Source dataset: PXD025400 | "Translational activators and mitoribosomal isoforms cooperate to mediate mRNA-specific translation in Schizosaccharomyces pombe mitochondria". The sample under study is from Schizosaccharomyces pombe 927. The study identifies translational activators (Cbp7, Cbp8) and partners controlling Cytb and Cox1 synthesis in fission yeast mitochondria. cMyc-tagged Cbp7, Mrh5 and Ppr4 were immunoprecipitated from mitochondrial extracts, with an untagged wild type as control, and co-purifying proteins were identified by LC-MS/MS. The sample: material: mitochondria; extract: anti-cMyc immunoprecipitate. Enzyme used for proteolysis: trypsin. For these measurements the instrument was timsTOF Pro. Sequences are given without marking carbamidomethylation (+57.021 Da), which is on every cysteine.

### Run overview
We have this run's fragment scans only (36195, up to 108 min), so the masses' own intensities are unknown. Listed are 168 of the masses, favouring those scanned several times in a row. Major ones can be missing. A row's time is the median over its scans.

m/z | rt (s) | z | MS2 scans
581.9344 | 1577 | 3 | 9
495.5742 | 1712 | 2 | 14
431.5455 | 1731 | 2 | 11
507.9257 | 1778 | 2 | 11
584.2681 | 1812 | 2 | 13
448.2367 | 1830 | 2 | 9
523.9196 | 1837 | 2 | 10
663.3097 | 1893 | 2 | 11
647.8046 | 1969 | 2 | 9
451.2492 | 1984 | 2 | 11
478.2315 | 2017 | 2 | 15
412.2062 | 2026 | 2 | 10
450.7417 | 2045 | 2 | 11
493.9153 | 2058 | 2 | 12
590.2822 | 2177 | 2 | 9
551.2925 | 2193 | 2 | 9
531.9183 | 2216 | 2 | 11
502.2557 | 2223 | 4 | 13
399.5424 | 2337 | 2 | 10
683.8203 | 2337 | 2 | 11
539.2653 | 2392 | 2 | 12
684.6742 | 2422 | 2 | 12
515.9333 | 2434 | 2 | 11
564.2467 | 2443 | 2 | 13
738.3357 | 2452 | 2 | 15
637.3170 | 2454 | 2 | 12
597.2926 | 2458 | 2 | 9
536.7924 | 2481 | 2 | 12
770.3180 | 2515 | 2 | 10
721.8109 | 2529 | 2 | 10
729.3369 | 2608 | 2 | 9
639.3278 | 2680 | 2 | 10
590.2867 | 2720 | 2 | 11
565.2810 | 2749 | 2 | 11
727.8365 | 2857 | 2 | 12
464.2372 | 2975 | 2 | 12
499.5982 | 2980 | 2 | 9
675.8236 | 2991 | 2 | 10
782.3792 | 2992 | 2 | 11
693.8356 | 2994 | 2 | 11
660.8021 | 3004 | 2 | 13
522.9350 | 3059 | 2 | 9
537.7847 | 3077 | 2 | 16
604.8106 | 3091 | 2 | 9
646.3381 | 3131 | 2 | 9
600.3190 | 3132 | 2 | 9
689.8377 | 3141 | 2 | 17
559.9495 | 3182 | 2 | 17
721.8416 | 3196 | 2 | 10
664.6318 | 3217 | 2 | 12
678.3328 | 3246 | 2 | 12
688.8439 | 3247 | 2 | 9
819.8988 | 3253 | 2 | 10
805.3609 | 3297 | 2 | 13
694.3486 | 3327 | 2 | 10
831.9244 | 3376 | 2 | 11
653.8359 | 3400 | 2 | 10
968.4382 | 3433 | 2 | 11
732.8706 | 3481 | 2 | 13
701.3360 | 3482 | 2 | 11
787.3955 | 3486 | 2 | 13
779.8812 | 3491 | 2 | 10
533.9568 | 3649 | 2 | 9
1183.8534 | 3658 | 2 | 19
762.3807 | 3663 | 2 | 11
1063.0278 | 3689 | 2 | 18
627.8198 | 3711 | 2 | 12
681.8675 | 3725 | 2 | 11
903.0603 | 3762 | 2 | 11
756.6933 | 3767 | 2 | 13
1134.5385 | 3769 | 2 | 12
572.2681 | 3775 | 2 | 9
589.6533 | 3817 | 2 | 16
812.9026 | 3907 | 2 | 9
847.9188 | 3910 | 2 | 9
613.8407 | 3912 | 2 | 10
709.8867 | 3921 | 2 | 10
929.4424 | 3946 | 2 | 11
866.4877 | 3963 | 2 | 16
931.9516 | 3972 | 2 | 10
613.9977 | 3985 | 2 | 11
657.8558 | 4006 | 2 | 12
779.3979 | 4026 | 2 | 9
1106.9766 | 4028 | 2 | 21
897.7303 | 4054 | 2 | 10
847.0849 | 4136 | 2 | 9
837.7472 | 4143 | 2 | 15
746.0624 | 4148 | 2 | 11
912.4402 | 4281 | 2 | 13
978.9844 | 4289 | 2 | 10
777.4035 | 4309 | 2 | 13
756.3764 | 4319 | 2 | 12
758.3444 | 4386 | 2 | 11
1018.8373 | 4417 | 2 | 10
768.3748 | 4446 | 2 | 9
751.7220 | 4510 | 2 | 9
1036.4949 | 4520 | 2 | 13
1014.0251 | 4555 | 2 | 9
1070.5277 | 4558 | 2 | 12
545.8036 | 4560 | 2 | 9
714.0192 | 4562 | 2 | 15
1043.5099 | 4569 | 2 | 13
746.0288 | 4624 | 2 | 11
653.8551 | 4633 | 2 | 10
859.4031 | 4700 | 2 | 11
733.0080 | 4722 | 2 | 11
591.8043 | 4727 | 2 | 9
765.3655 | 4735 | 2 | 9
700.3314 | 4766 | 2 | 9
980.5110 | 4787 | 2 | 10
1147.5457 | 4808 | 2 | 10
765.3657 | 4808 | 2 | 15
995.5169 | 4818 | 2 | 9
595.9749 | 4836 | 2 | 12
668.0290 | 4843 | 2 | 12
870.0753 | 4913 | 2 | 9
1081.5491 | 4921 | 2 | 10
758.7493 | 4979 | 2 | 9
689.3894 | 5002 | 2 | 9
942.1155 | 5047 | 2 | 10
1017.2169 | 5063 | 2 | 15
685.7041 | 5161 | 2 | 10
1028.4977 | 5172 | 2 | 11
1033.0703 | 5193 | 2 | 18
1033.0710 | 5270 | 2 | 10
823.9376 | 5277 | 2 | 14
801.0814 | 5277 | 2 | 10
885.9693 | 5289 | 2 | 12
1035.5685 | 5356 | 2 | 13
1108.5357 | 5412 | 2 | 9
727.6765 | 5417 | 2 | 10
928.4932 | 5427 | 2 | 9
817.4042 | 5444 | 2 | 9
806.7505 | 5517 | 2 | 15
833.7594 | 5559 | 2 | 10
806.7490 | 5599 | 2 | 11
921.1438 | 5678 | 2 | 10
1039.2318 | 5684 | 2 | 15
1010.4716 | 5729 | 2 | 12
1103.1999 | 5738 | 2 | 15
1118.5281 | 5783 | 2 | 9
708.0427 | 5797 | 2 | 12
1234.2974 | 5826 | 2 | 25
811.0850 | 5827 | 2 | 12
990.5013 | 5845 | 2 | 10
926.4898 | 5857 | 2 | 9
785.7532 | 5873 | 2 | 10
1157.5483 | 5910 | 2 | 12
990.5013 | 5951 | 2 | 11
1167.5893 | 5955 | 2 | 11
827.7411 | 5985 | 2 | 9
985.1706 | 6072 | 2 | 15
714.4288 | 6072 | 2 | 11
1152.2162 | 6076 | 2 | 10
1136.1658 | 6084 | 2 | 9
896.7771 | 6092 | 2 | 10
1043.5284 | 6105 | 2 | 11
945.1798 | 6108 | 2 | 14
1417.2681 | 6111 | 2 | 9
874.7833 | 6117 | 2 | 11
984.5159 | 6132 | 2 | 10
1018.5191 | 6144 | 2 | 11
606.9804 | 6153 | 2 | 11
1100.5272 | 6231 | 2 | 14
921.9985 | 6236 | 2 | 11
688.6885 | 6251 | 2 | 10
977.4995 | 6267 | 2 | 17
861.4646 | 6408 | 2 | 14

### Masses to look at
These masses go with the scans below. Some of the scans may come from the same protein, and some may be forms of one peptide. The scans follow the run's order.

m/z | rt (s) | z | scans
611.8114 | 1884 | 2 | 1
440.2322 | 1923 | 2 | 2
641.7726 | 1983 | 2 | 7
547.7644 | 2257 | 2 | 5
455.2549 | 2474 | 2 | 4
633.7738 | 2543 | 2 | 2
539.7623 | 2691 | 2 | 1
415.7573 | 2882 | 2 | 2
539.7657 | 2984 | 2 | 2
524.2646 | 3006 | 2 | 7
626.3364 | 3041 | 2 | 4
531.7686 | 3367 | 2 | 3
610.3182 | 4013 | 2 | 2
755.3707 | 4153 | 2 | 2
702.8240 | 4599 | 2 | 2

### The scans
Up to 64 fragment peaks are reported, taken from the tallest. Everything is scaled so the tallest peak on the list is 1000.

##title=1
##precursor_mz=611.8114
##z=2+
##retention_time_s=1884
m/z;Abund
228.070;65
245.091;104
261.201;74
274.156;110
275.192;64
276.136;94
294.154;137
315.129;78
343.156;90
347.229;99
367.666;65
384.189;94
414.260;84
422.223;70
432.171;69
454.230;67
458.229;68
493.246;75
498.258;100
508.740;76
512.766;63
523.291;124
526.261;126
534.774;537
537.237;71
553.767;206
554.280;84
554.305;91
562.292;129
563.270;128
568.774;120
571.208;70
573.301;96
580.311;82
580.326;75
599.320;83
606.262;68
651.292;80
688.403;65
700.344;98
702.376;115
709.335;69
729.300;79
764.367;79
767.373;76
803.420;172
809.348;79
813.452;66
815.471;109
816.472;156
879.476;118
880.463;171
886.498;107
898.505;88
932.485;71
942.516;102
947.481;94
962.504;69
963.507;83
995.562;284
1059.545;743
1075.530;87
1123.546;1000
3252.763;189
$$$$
Peptide matches: no peptide assigned

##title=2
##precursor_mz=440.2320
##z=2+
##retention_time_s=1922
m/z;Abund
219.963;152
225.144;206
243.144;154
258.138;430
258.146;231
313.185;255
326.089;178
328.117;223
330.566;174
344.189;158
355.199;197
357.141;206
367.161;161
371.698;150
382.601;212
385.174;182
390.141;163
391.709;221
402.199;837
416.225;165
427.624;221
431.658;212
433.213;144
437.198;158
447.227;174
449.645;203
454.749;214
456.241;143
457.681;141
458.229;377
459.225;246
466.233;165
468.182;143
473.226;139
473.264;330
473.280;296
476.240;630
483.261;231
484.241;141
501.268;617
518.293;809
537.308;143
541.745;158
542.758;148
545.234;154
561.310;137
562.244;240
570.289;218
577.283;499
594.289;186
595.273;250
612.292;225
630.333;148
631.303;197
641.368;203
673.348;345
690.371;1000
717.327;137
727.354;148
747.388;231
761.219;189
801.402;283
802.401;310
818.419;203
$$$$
Peptide matches:
1. GIPSTYNK (very weak)
Peak assignments: 612.292 = y(5) | 355.199 = b(4) | 456.241 = b(5) | 243.144 = y(2)-H2O | 594.289 = y(5)-H2O | 595.273 = y(5)-NH3

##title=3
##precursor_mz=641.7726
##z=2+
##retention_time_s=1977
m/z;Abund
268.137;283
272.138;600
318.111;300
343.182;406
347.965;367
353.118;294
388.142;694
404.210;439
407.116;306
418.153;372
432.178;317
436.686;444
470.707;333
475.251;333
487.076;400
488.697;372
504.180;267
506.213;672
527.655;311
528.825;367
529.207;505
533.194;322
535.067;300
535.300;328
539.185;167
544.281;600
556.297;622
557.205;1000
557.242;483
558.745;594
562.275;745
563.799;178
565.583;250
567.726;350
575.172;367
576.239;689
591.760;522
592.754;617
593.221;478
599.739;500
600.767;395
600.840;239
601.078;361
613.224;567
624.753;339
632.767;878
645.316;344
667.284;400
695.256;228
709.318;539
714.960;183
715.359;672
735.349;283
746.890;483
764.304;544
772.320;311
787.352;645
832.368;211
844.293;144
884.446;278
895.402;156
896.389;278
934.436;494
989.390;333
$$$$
Peptide matches:
1. QGSDWM[Oxidation]SAQEK (very strong)
Peak assignments: 404.210 = y(3) | 475.251 = y(4) | 562.275 = y(5) | 709.318 = y(6) | 895.402 = y(7) | 388.142 = b(4) | 544.281 = y(5)-H2O | 645.316 = y(6)-CH4SO | 557.205 = b(5)-NH3 | 989.390 = b(9)-H2O | 632.767 = p-H2O^2

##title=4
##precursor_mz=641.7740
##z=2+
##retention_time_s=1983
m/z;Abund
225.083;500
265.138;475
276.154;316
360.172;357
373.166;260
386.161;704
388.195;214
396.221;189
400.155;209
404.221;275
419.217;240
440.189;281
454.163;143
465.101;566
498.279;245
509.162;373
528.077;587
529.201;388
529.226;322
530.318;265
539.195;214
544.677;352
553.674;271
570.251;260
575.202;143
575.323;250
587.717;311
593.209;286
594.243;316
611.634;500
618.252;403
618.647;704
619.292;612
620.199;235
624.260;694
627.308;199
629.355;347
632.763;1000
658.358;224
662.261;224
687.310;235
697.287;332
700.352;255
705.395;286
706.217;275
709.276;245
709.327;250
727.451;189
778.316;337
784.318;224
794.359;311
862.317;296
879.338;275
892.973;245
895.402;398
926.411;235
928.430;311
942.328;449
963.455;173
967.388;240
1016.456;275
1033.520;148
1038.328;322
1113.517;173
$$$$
Peptide matches:
1. QGSDWM[Oxidation]SAQEK (strong)
Peak assignments: 276.154 = y(2) | 404.221 = y(3) | 709.327 = y(6) | 895.402 = y(7) | 879.338 = b(8) | 862.317 = b(8)-NH3 | 632.763 = p-H2O^2

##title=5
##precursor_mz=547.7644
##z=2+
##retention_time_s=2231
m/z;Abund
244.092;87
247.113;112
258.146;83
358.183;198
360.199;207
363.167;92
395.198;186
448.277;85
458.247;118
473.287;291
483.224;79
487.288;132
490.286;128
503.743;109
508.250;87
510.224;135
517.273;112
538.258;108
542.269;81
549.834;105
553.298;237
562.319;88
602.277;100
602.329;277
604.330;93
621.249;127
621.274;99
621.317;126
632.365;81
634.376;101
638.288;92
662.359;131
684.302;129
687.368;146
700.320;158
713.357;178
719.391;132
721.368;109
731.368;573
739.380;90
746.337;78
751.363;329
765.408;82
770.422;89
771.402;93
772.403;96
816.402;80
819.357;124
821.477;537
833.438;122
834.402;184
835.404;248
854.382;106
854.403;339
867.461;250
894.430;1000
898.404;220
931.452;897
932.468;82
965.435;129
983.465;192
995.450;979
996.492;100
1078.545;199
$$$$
Peptide matches:
1. VPM[Oxidation]LQDTM[Oxidation]K (very strong)
Peak assignments: 395.198 = y(3) | 510.224 = y(4) | 638.288 = y(5) | 751.363 = y(6) | 898.404 = y(7) | 995.450 = y(8) | 700.320 = b(6) | 621.249 = y(5)-NH3 | 687.368 = y(6)-CH4SO | 834.402 = y(7)-CH4SO | 931.452 = y(8)-CH4SO

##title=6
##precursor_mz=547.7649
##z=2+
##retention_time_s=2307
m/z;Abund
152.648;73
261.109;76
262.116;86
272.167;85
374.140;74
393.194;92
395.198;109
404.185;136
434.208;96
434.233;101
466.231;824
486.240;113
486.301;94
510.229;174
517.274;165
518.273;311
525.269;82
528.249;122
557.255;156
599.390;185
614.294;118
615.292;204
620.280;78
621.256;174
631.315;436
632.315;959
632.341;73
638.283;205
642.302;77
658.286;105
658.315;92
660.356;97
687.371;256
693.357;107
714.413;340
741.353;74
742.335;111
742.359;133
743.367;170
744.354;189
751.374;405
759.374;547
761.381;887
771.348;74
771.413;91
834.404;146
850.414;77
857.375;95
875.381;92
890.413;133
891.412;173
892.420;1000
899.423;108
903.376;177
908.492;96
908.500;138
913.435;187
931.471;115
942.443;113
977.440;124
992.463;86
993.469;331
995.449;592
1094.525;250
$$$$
The same precursor as scan 5. The peaks in common include that scan's y(3), y(4), y(5), y(6) and y(8).
Peptide matches:
1. VPM[Oxidation]LQDTM[Oxidation]K (strong)
Peak assignments: 395.198 = y(3) | 510.229 = y(4) | 638.283 = y(5) | 751.374 = y(6) | 995.449 = y(8) | 620.280 = y(5)-H2O | 621.256 = y(5)-NH3 | 687.371 = y(6)-CH4SO | 834.404 = y(7)-CH4SO | 977.440 = y(8)-H2O | 1094.525 = p

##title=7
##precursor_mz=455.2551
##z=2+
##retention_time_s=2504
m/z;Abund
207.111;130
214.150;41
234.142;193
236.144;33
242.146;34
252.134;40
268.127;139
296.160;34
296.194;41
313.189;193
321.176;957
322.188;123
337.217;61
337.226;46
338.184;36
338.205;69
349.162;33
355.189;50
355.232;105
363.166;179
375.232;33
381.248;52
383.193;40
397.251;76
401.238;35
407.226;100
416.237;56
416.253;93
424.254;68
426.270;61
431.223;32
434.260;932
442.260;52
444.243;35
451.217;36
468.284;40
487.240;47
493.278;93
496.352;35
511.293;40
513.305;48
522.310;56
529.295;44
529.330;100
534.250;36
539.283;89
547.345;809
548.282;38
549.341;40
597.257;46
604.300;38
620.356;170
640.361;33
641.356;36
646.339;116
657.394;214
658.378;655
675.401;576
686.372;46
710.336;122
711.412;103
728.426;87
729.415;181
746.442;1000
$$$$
Peptide matches:
1. YAQILSSK (very strong)
Peak assignments: 234.142 = y(2) | 321.176 = y(3) | 434.260 = y(4) | 547.345 = y(5) | 675.401 = y(6) | 338.205 = y(6)^2 | 746.442 = y(7) | 363.166 = b(3) | 416.253 = y(4)-H2O | 529.330 = y(5)-H2O | 657.394 = y(6)-H2O | 658.378 = y(6)-NH3 | 728.426 = y(7)-H2O | 729.415 = y(7)-NH3 | 207.111 = a(2) | 313.189 = int. AQI | 355.232 = int. QIL | 401.238 = int. ILSS | 426.270 = int. AQIL

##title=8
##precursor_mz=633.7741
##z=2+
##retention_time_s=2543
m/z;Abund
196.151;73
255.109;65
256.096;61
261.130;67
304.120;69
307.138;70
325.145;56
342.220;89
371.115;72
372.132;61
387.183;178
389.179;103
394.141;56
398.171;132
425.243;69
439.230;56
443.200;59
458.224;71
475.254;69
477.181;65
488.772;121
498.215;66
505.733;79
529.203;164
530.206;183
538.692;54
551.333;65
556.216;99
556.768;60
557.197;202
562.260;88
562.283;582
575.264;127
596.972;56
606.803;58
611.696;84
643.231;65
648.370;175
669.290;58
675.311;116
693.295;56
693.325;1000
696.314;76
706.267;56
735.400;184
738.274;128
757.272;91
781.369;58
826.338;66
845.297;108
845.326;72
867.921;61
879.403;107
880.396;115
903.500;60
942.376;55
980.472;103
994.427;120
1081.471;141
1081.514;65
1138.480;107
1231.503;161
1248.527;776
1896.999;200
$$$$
Against scan 3, the neutral mass is about 16.00 Da lighter. Shared peaks include scan 3's y(4) and y(5). Moved by the same mass: scan 3's y(6) to 693.325, y(7) to 879.403.
Peptide matches:
1. QGSDWMSAQEK (very strong)
Peak assignments: 475.254 = y(4) | 562.283 = y(5) | 693.325 = y(6) | 879.403 = y(7) | 994.427 = y(8) | 1081.471 = y(9) | 1138.480 = y(10) | 387.183 = y(3)-NH3 | 458.224 = y(4)-NH3 | 675.311 = y(6)-H2O | 255.109 = b(3)-H2O | 256.096 = b(3)-NH3 | 371.115 = b(4)-NH3 | 556.216 = b(5)-H2O | 557.197 = b(5)-NH3 | 845.326 = b(8)-H2O

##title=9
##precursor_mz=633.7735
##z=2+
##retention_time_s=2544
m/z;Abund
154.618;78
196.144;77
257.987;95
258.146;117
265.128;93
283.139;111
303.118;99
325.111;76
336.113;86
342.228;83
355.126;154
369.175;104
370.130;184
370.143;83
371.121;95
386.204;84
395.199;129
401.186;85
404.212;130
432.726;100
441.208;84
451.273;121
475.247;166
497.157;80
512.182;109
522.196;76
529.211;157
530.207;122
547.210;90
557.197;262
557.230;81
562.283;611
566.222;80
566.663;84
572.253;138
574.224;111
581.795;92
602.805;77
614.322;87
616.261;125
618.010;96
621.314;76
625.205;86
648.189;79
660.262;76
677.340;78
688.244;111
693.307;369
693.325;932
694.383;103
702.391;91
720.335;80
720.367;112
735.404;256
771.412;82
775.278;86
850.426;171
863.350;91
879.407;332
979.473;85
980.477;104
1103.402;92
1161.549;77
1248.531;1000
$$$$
Same precursor as scan 8 and at about the same time. Shared peaks include scan 8's y(4), y(5), y(6) and y(7).
Peptide matches:
1. QGSDWMSAQEK (very strong)
Peak assignments: 404.212 = y(3) | 475.247 = y(4) | 562.283 = y(5) | 693.325 = y(6) | 879.407 = y(7) | 574.224 = b(5) | 258.146 = y(2)-H2O | 386.204 = y(3)-H2O | 370.130 = b(4)-H2O | 371.121 = b(4)-NH3 | 557.197 = b(5)-NH3 | 688.244 = b(6)-NH3 | 775.278 = b(7)-NH3 | 1103.402 = b(10)-NH3

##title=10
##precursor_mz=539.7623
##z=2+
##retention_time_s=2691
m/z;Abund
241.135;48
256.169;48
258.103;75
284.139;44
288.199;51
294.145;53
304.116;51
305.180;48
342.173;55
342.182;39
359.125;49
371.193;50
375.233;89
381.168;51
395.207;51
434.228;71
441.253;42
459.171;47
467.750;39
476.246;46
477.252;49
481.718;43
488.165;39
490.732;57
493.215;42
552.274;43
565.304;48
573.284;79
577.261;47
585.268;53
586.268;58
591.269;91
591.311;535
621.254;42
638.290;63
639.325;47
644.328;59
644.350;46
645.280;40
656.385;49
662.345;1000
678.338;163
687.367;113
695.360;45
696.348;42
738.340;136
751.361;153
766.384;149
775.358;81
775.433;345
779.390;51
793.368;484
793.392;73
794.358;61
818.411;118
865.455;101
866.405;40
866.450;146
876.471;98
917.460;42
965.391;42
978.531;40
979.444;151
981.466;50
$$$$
Against scan 5, the neutral mass is about 16.00 Da lighter. Shared peaks include that scan's y(5) and y(6). Moved by the same mass: scan 5's y(8) to 979.444.
Peptide matches:
1. VPMLQDTM[Oxidation]K (strong)
Peak assignments: 294.145 = y(2) | 638.290 = y(5) | 751.361 = y(6) | 979.444 = y(8) | 441.253 = b(4) | 621.254 = y(5)-NH3 | 687.367 = y(6)-CH4SO | 481.718 = y(8)-NH3^2 | 552.274 = b(5)-NH3

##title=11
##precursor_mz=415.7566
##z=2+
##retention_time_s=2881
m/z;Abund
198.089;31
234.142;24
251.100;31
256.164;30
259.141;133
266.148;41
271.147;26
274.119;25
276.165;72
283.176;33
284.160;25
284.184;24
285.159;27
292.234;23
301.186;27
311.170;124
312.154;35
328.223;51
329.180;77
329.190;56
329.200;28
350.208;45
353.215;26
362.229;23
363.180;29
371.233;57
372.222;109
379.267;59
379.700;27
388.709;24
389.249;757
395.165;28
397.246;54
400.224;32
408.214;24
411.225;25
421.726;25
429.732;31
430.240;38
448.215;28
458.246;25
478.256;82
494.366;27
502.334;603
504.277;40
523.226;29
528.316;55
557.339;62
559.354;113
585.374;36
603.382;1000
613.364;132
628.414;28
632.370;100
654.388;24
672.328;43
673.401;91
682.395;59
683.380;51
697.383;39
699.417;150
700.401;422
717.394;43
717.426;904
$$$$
Peptide matches:
1. LNTILTR (very strong)
Peak assignments: 276.165 = y(2) | 389.249 = y(3) | 502.334 = y(4) | 603.382 = y(5) | 717.426 = y(6) | 329.180 = b(3) | 259.141 = y(2)-NH3 | 371.233 = y(3)-H2O | 372.222 = y(3)-NH3 | 585.374 = y(5)-H2O | 699.417 = y(6)-H2O | 700.401 = y(6)-NH3 | 350.208 = y(6)-H2O^2 | 311.170 = b(3)-H2O | 312.154 = b(3)-NH3 | 301.186 = a(3) | 328.223 = int. TIL

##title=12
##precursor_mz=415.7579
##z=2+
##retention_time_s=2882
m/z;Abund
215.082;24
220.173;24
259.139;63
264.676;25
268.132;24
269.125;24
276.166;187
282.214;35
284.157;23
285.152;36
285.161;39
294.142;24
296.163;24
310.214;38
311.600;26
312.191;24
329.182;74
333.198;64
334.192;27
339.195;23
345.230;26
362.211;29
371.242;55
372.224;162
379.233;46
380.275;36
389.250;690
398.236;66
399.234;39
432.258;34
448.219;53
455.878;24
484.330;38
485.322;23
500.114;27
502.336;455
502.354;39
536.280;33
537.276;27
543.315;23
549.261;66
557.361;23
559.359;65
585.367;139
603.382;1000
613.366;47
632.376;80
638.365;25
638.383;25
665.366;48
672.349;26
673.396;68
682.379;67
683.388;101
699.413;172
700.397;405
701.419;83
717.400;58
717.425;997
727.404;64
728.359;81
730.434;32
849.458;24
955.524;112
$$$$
The same precursor as scan 11 and at about the same time. Recurring here: scan 11's b(3), y(2), y(3), y(4), y(5) and y(6).
Peptide matches:
1. LNTILTR (very strong)
Peak assignments: 276.166 = y(2) | 389.250 = y(3) | 502.336 = y(4) | 603.382 = y(5) | 717.425 = y(6) | 329.182 = b(3) | 259.139 = y(2)-NH3 | 371.242 = y(3)-H2O | 372.224 = y(3)-NH3 | 585.367 = y(5)-H2O | 699.413 = y(6)-H2O | 700.397 = y(6)-NH3 | 638.383 = b(6)-H2O

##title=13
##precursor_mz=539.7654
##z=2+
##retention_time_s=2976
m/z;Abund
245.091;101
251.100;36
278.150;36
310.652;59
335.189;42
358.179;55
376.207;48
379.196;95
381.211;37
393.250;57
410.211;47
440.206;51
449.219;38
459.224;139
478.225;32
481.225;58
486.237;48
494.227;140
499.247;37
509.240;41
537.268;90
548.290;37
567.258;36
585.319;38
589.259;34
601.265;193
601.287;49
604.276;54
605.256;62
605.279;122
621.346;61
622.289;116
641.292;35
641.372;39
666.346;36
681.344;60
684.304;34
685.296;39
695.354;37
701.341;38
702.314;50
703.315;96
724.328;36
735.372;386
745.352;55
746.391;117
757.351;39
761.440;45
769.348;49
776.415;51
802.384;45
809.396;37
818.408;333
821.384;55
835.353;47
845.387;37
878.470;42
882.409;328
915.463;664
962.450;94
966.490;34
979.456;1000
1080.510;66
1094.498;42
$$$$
Compared with scan 5, the neutral mass is about 16.00 Da lighter. Moved by the same mass: scan 5's y(3) to 379.196, y(4) to 494.227, y(5) to 622.289, y(6) to 735.372, y(7) to 882.409.
Peptide matches:
1. VPM[Oxidation]LQDTMK (very strong)
Peak assignments: 278.150 = y(2) | 379.196 = y(3) | 494.227 = y(4) | 622.289 = y(5) | 735.372 = y(6) | 882.409 = y(7) | 979.456 = y(8) | 604.276 = y(5)-H2O | 605.256 = y(5)-NH3 | 818.408 = y(7)-CH4SO | 915.463 = y(8)-CH4SO | 962.450 = y(8)-NH3 | 481.225 = y(8)-H2O^2 | 393.250 = b(4)-CH4SO | 358.179 = int. PM[Oxidation]L | 486.237 = int. PM[Oxidation]LQ | 601.265 = int. PM[Oxidation]LQD | 702.314 = int. PM[Oxidation]LQDT

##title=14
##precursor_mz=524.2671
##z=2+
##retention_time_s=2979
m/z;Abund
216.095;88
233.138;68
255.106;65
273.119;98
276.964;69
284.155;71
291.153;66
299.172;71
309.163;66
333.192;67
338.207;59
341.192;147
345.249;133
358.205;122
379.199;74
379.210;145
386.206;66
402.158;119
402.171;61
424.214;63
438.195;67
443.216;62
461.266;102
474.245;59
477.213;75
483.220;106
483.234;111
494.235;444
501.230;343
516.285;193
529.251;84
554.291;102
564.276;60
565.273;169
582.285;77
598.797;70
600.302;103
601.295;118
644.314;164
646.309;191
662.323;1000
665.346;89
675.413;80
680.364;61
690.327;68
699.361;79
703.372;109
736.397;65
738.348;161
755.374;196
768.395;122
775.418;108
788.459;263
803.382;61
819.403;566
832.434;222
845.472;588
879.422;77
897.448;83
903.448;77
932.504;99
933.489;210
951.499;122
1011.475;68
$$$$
Peptide matches:
1. SGAGIPADGFR (very strong)
Peak assignments: 379.210 = y(3) | 494.235 = y(4) | 565.273 = y(5) | 662.323 = y(6) | 775.418 = y(7) | 832.434 = y(8) | 216.095 = b(3) | 273.119 = b(4) | 386.206 = b(5) | 554.291 = b(7) | 477.213 = y(4)-NH3 | 644.314 = y(6)-H2O | 379.199 = y(7)-H2O^2 | 255.106 = b(4)-H2O | 299.172 = int. GAGI

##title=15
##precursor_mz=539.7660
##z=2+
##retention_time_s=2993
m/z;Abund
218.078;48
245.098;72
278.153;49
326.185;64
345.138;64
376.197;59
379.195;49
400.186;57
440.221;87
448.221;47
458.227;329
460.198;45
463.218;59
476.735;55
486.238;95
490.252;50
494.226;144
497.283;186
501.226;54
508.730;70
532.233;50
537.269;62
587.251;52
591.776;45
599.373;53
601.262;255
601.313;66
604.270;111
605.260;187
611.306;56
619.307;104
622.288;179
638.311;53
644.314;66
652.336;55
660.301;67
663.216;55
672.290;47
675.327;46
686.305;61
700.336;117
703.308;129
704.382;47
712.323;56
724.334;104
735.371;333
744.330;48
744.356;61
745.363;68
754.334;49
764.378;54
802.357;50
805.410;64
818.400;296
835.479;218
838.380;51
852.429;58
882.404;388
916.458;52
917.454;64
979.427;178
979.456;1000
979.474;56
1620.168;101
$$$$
The same precursor as scan 13 and at about the same time. Shared peaks include scan 13's y(2), y(3), y(4), y(5), y(6), y(7) and y(8).
Peptide matches:
1. VPM[Oxidation]LQDTMK (very strong)
Peak assignments: 278.153 = y(2) | 379.195 = y(3) | 494.226 = y(4) | 622.288 = y(5) | 735.371 = y(6) | 882.404 = y(7) | 979.456 = y(8) | 700.336 = b(6) | 604.270 = y(5)-H2O | 605.260 = y(5)-NH3 | 345.138 = int. QDT | 458.227 = int. LQDT | 486.238 = int. PM[Oxidation]LQ | 601.262 = int. PM[Oxidation]LQD

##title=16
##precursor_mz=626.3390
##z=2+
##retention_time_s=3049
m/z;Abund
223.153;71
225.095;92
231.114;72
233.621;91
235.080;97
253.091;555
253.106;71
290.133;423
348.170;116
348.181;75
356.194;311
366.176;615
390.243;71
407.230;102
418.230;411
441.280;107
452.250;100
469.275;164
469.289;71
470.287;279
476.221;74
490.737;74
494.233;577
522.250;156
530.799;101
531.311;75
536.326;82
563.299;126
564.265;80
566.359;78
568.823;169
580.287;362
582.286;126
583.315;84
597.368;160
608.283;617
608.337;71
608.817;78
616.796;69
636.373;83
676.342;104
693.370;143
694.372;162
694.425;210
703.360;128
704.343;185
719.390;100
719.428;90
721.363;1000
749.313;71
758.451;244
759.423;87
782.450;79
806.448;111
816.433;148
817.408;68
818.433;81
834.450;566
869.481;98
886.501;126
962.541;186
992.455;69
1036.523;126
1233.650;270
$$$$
Peptide matches:
1. DHIQNLLKPSS (very strong)
Peak assignments: 290.133 = y(3) | 418.230 = y(4) | 531.311 = y(5) | 758.451 = y(7) | 886.501 = y(8) | 568.823 = y(10)^2 | 253.091 = b(2) | 366.176 = b(3) | 494.233 = b(4) | 608.283 = b(5) | 721.363 = b(6) | 834.450 = b(7) | 962.541 = b(8) | 869.481 = y(8)-NH3 | 235.080 = b(2)-H2O | 348.170 = b(3)-H2O | 476.221 = b(4)-H2O | 703.360 = b(6)-H2O | 704.343 = b(6)-NH3 | 816.433 = b(7)-H2O | 817.408 = b(7)-NH3 | 225.095 = a(2) | 580.287 = a(5) | 693.370 = a(6) | 806.448 = a(7) | 356.194 = int. IQN | 469.275 = int. IQNL

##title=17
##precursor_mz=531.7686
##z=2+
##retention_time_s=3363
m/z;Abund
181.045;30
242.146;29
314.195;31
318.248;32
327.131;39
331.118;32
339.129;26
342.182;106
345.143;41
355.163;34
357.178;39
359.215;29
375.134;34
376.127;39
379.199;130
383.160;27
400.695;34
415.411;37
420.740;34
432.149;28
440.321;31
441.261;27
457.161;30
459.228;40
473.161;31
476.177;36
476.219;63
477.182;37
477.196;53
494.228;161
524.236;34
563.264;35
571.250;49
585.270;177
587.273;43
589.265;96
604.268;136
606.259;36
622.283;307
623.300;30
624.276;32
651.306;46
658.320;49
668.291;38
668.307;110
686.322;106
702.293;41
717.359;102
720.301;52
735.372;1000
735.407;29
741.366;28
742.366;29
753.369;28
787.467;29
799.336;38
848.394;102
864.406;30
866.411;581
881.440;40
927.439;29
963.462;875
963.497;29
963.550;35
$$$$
Against scan 13, the neutral mass is about 15.99 Da lighter. The peaks in common include scan 13's y(3), y(4), y(5) and y(6). Moved by the same mass: scan 13's y(7) to 866.411, y(8) to 963.462.
Peptide matches:
1. VPMLQDTMK (very strong)
Peak assignments: 379.199 = y(3) | 494.228 = y(4) | 622.283 = y(5) | 735.372 = y(6) | 866.411 = y(7) | 963.462 = y(8) | 476.219 = y(4)-H2O | 477.196 = y(4)-NH3 | 717.359 = y(6)-H2O | 848.394 = y(7)-H2O | 327.131 = int. QDT-H2O | 342.182 = int. PML | 345.143 = int. QDT | 357.178 = int. LQD | 585.270 = int. PMLQD | 686.322 = int. PMLQDT

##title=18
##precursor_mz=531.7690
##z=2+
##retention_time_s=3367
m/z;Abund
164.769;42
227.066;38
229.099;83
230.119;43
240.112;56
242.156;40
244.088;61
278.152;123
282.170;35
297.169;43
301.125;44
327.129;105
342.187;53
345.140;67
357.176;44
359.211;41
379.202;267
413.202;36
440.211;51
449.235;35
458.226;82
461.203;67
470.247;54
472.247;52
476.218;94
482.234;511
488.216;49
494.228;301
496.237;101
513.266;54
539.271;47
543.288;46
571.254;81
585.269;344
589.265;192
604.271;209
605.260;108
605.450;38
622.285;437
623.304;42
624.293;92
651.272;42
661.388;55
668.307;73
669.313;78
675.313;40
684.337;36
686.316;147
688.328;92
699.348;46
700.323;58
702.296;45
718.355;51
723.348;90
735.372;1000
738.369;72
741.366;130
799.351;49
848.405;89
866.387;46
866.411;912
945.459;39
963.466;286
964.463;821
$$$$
The same precursor as scan 17 and at about the same time. Recurring here: that scan's y(3), y(4), y(5), y(6), y(7) and y(8).
Peptide matches:
1. VPMLQDTMK (very strong)
Peak assignments: 278.152 = y(2) | 379.202 = y(3) | 494.228 = y(4) | 622.285 = y(5) | 735.372 = y(6) | 866.411 = y(7) | 963.466 = y(8) | 482.234 = y(8)^2 | 684.337 = b(6) | 476.218 = y(4)-H2O | 604.271 = y(5)-H2O | 605.260 = y(5)-NH3 | 848.405 = y(7)-H2O | 945.459 = y(8)-H2O | 229.099 = int. PM | 327.129 = int. QDT-H2O | 342.187 = int. PML | 345.140 = int. QDT | 357.176 = int. LQD | 458.226 = int. LQDT | 470.247 = int. PMLQ | 488.216 = int. MLQD | 585.269 = int. PMLQD | 686.316 = int. PMLQDT

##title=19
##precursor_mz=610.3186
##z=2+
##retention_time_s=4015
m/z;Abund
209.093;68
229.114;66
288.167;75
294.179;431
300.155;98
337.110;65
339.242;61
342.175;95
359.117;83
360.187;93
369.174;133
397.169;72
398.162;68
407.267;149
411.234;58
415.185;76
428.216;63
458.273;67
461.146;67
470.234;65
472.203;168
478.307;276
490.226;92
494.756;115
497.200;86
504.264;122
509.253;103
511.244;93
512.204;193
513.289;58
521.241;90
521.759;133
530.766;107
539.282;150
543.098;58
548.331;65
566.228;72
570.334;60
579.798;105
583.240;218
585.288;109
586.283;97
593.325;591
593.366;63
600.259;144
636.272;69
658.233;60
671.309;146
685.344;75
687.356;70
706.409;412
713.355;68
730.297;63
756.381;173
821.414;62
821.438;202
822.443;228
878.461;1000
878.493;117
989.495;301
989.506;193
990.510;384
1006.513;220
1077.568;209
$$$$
Peptide matches:
1. AAAQGDIDAIFK (very strong)
Peak assignments: 294.179 = y(2) | 407.267 = y(3) | 478.307 = y(4) | 593.325 = y(5) | 706.409 = y(6) | 821.438 = y(7) | 878.461 = y(8) | 1006.513 = y(9) | 1077.568 = y(10) | 539.282 = y(10)^2 | 342.175 = b(4) | 989.495 = y(9)-NH3 | 494.756 = y(9)-H2O^2 | 530.766 = y(10)-NH3^2 | 497.200 = b(6)-NH3 | 300.155 = int. IDA

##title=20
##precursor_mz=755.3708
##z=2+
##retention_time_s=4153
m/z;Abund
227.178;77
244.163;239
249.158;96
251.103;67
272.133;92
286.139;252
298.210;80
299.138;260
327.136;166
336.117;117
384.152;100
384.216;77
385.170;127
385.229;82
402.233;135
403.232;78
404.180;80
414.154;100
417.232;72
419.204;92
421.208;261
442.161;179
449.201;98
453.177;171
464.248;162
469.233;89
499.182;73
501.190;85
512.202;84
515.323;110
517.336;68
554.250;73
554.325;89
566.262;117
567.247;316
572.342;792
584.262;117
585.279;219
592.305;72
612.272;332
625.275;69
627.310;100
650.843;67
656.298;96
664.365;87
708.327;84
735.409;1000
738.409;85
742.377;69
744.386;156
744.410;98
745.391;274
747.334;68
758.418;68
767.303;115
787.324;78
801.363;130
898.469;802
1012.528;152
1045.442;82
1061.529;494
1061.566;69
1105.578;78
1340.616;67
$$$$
Peptide matches:
1. LGDYYYYGIGTPK (very strong)
Peak assignments: 244.163 = y(2) | 402.233 = y(4) | 515.323 = y(5) | 572.342 = y(6) | 735.409 = y(7) | 898.469 = y(8) | 1061.529 = y(9) | 286.139 = b(3) | 449.201 = b(4) | 612.272 = b(5) | 554.325 = y(6)-H2O | 421.208 = a(4) | 299.138 = int. YY-CO | 327.136 = int. YY | 336.117 = int. GDY | 442.161 = int. DYY | 499.182 = int. GDYY

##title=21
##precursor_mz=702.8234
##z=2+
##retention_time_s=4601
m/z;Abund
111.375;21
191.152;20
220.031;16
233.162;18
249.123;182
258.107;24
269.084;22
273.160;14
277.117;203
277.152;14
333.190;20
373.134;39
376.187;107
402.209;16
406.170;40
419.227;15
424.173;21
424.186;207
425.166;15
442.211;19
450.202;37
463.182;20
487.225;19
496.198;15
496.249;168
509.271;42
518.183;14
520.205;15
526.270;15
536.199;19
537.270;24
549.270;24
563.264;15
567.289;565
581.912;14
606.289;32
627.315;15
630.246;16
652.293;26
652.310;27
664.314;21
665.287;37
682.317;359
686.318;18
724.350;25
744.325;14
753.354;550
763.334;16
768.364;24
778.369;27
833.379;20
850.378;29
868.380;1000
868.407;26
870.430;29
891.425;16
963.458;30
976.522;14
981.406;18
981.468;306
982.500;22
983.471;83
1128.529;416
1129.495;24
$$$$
Peptide matches:
1. FEFLDADAYASR (very strong)
Peak assignments: 333.190 = y(3) | 496.249 = y(4) | 567.289 = y(5) | 682.317 = y(6) | 753.354 = y(7) | 868.380 = y(8) | 981.468 = y(9) | 1128.529 = y(10) | 277.117 = b(2) | 424.186 = b(3) | 537.270 = b(4) | 652.293 = b(5) | 549.270 = y(5)-H2O | 664.314 = y(6)-H2O | 665.287 = y(6)-NH3 | 850.378 = y(8)-H2O | 963.458 = y(9)-H2O | 406.170 = b(3)-H2O | 249.123 = a(2) | 258.107 = int. ADA | 373.134 = int. DADA | 376.187 = int. FLD

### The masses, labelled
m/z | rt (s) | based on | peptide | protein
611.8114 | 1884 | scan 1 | unknown | -
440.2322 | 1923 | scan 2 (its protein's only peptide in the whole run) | GIPSTYNK (only a guess) | argx, if the peptide is right (rests on one peptide)
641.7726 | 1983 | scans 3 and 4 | QGSDWM[Oxidation]SAQEK | gma12
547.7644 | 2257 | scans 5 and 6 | VPM[Oxidation]LQDTM[Oxidation]K | gma12
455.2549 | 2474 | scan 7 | YAQILSSK | gma12
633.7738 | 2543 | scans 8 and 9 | QGSDWMSAQEK | gma12
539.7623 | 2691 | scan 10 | VPMLQDTM[Oxidation]K | gma12
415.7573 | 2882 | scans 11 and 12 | LNTILTR | gma12
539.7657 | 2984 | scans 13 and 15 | VPM[Oxidation]LQDTMK | gma12
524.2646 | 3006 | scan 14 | SGAGIPADGFR | gma12
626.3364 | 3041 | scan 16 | DHIQNLLKPSS | gma12
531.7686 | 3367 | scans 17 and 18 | VPMLQDTMK | gma12
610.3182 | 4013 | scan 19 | AAAQGDIDAIFK | SPAC1B3.10c
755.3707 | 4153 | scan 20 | LGDYYYYGIGTPK | SPAC1B3.10c
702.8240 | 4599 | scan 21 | FEFLDADAYASR | gma12

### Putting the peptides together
- Scans 3, 4, 5, 6, 7, 8, 9, 10, 11, 12, 13, 14, 15, 16, 17, 18 and 21: 7 peptides of Alpha-1,2-galactosyltransferase (gma12, Q09174). These scans cover residues 142-153, 164-172, 206-212, 218-228 and 346-375 of its 375 residues.
- Scans 19 and 20: 2 peptides of Uncharacterized Sel1-like repeat-containing protein C1B3.10c (SPAC1B3.10c, O13875). These scans cover residues 558-582 of its 664 residues.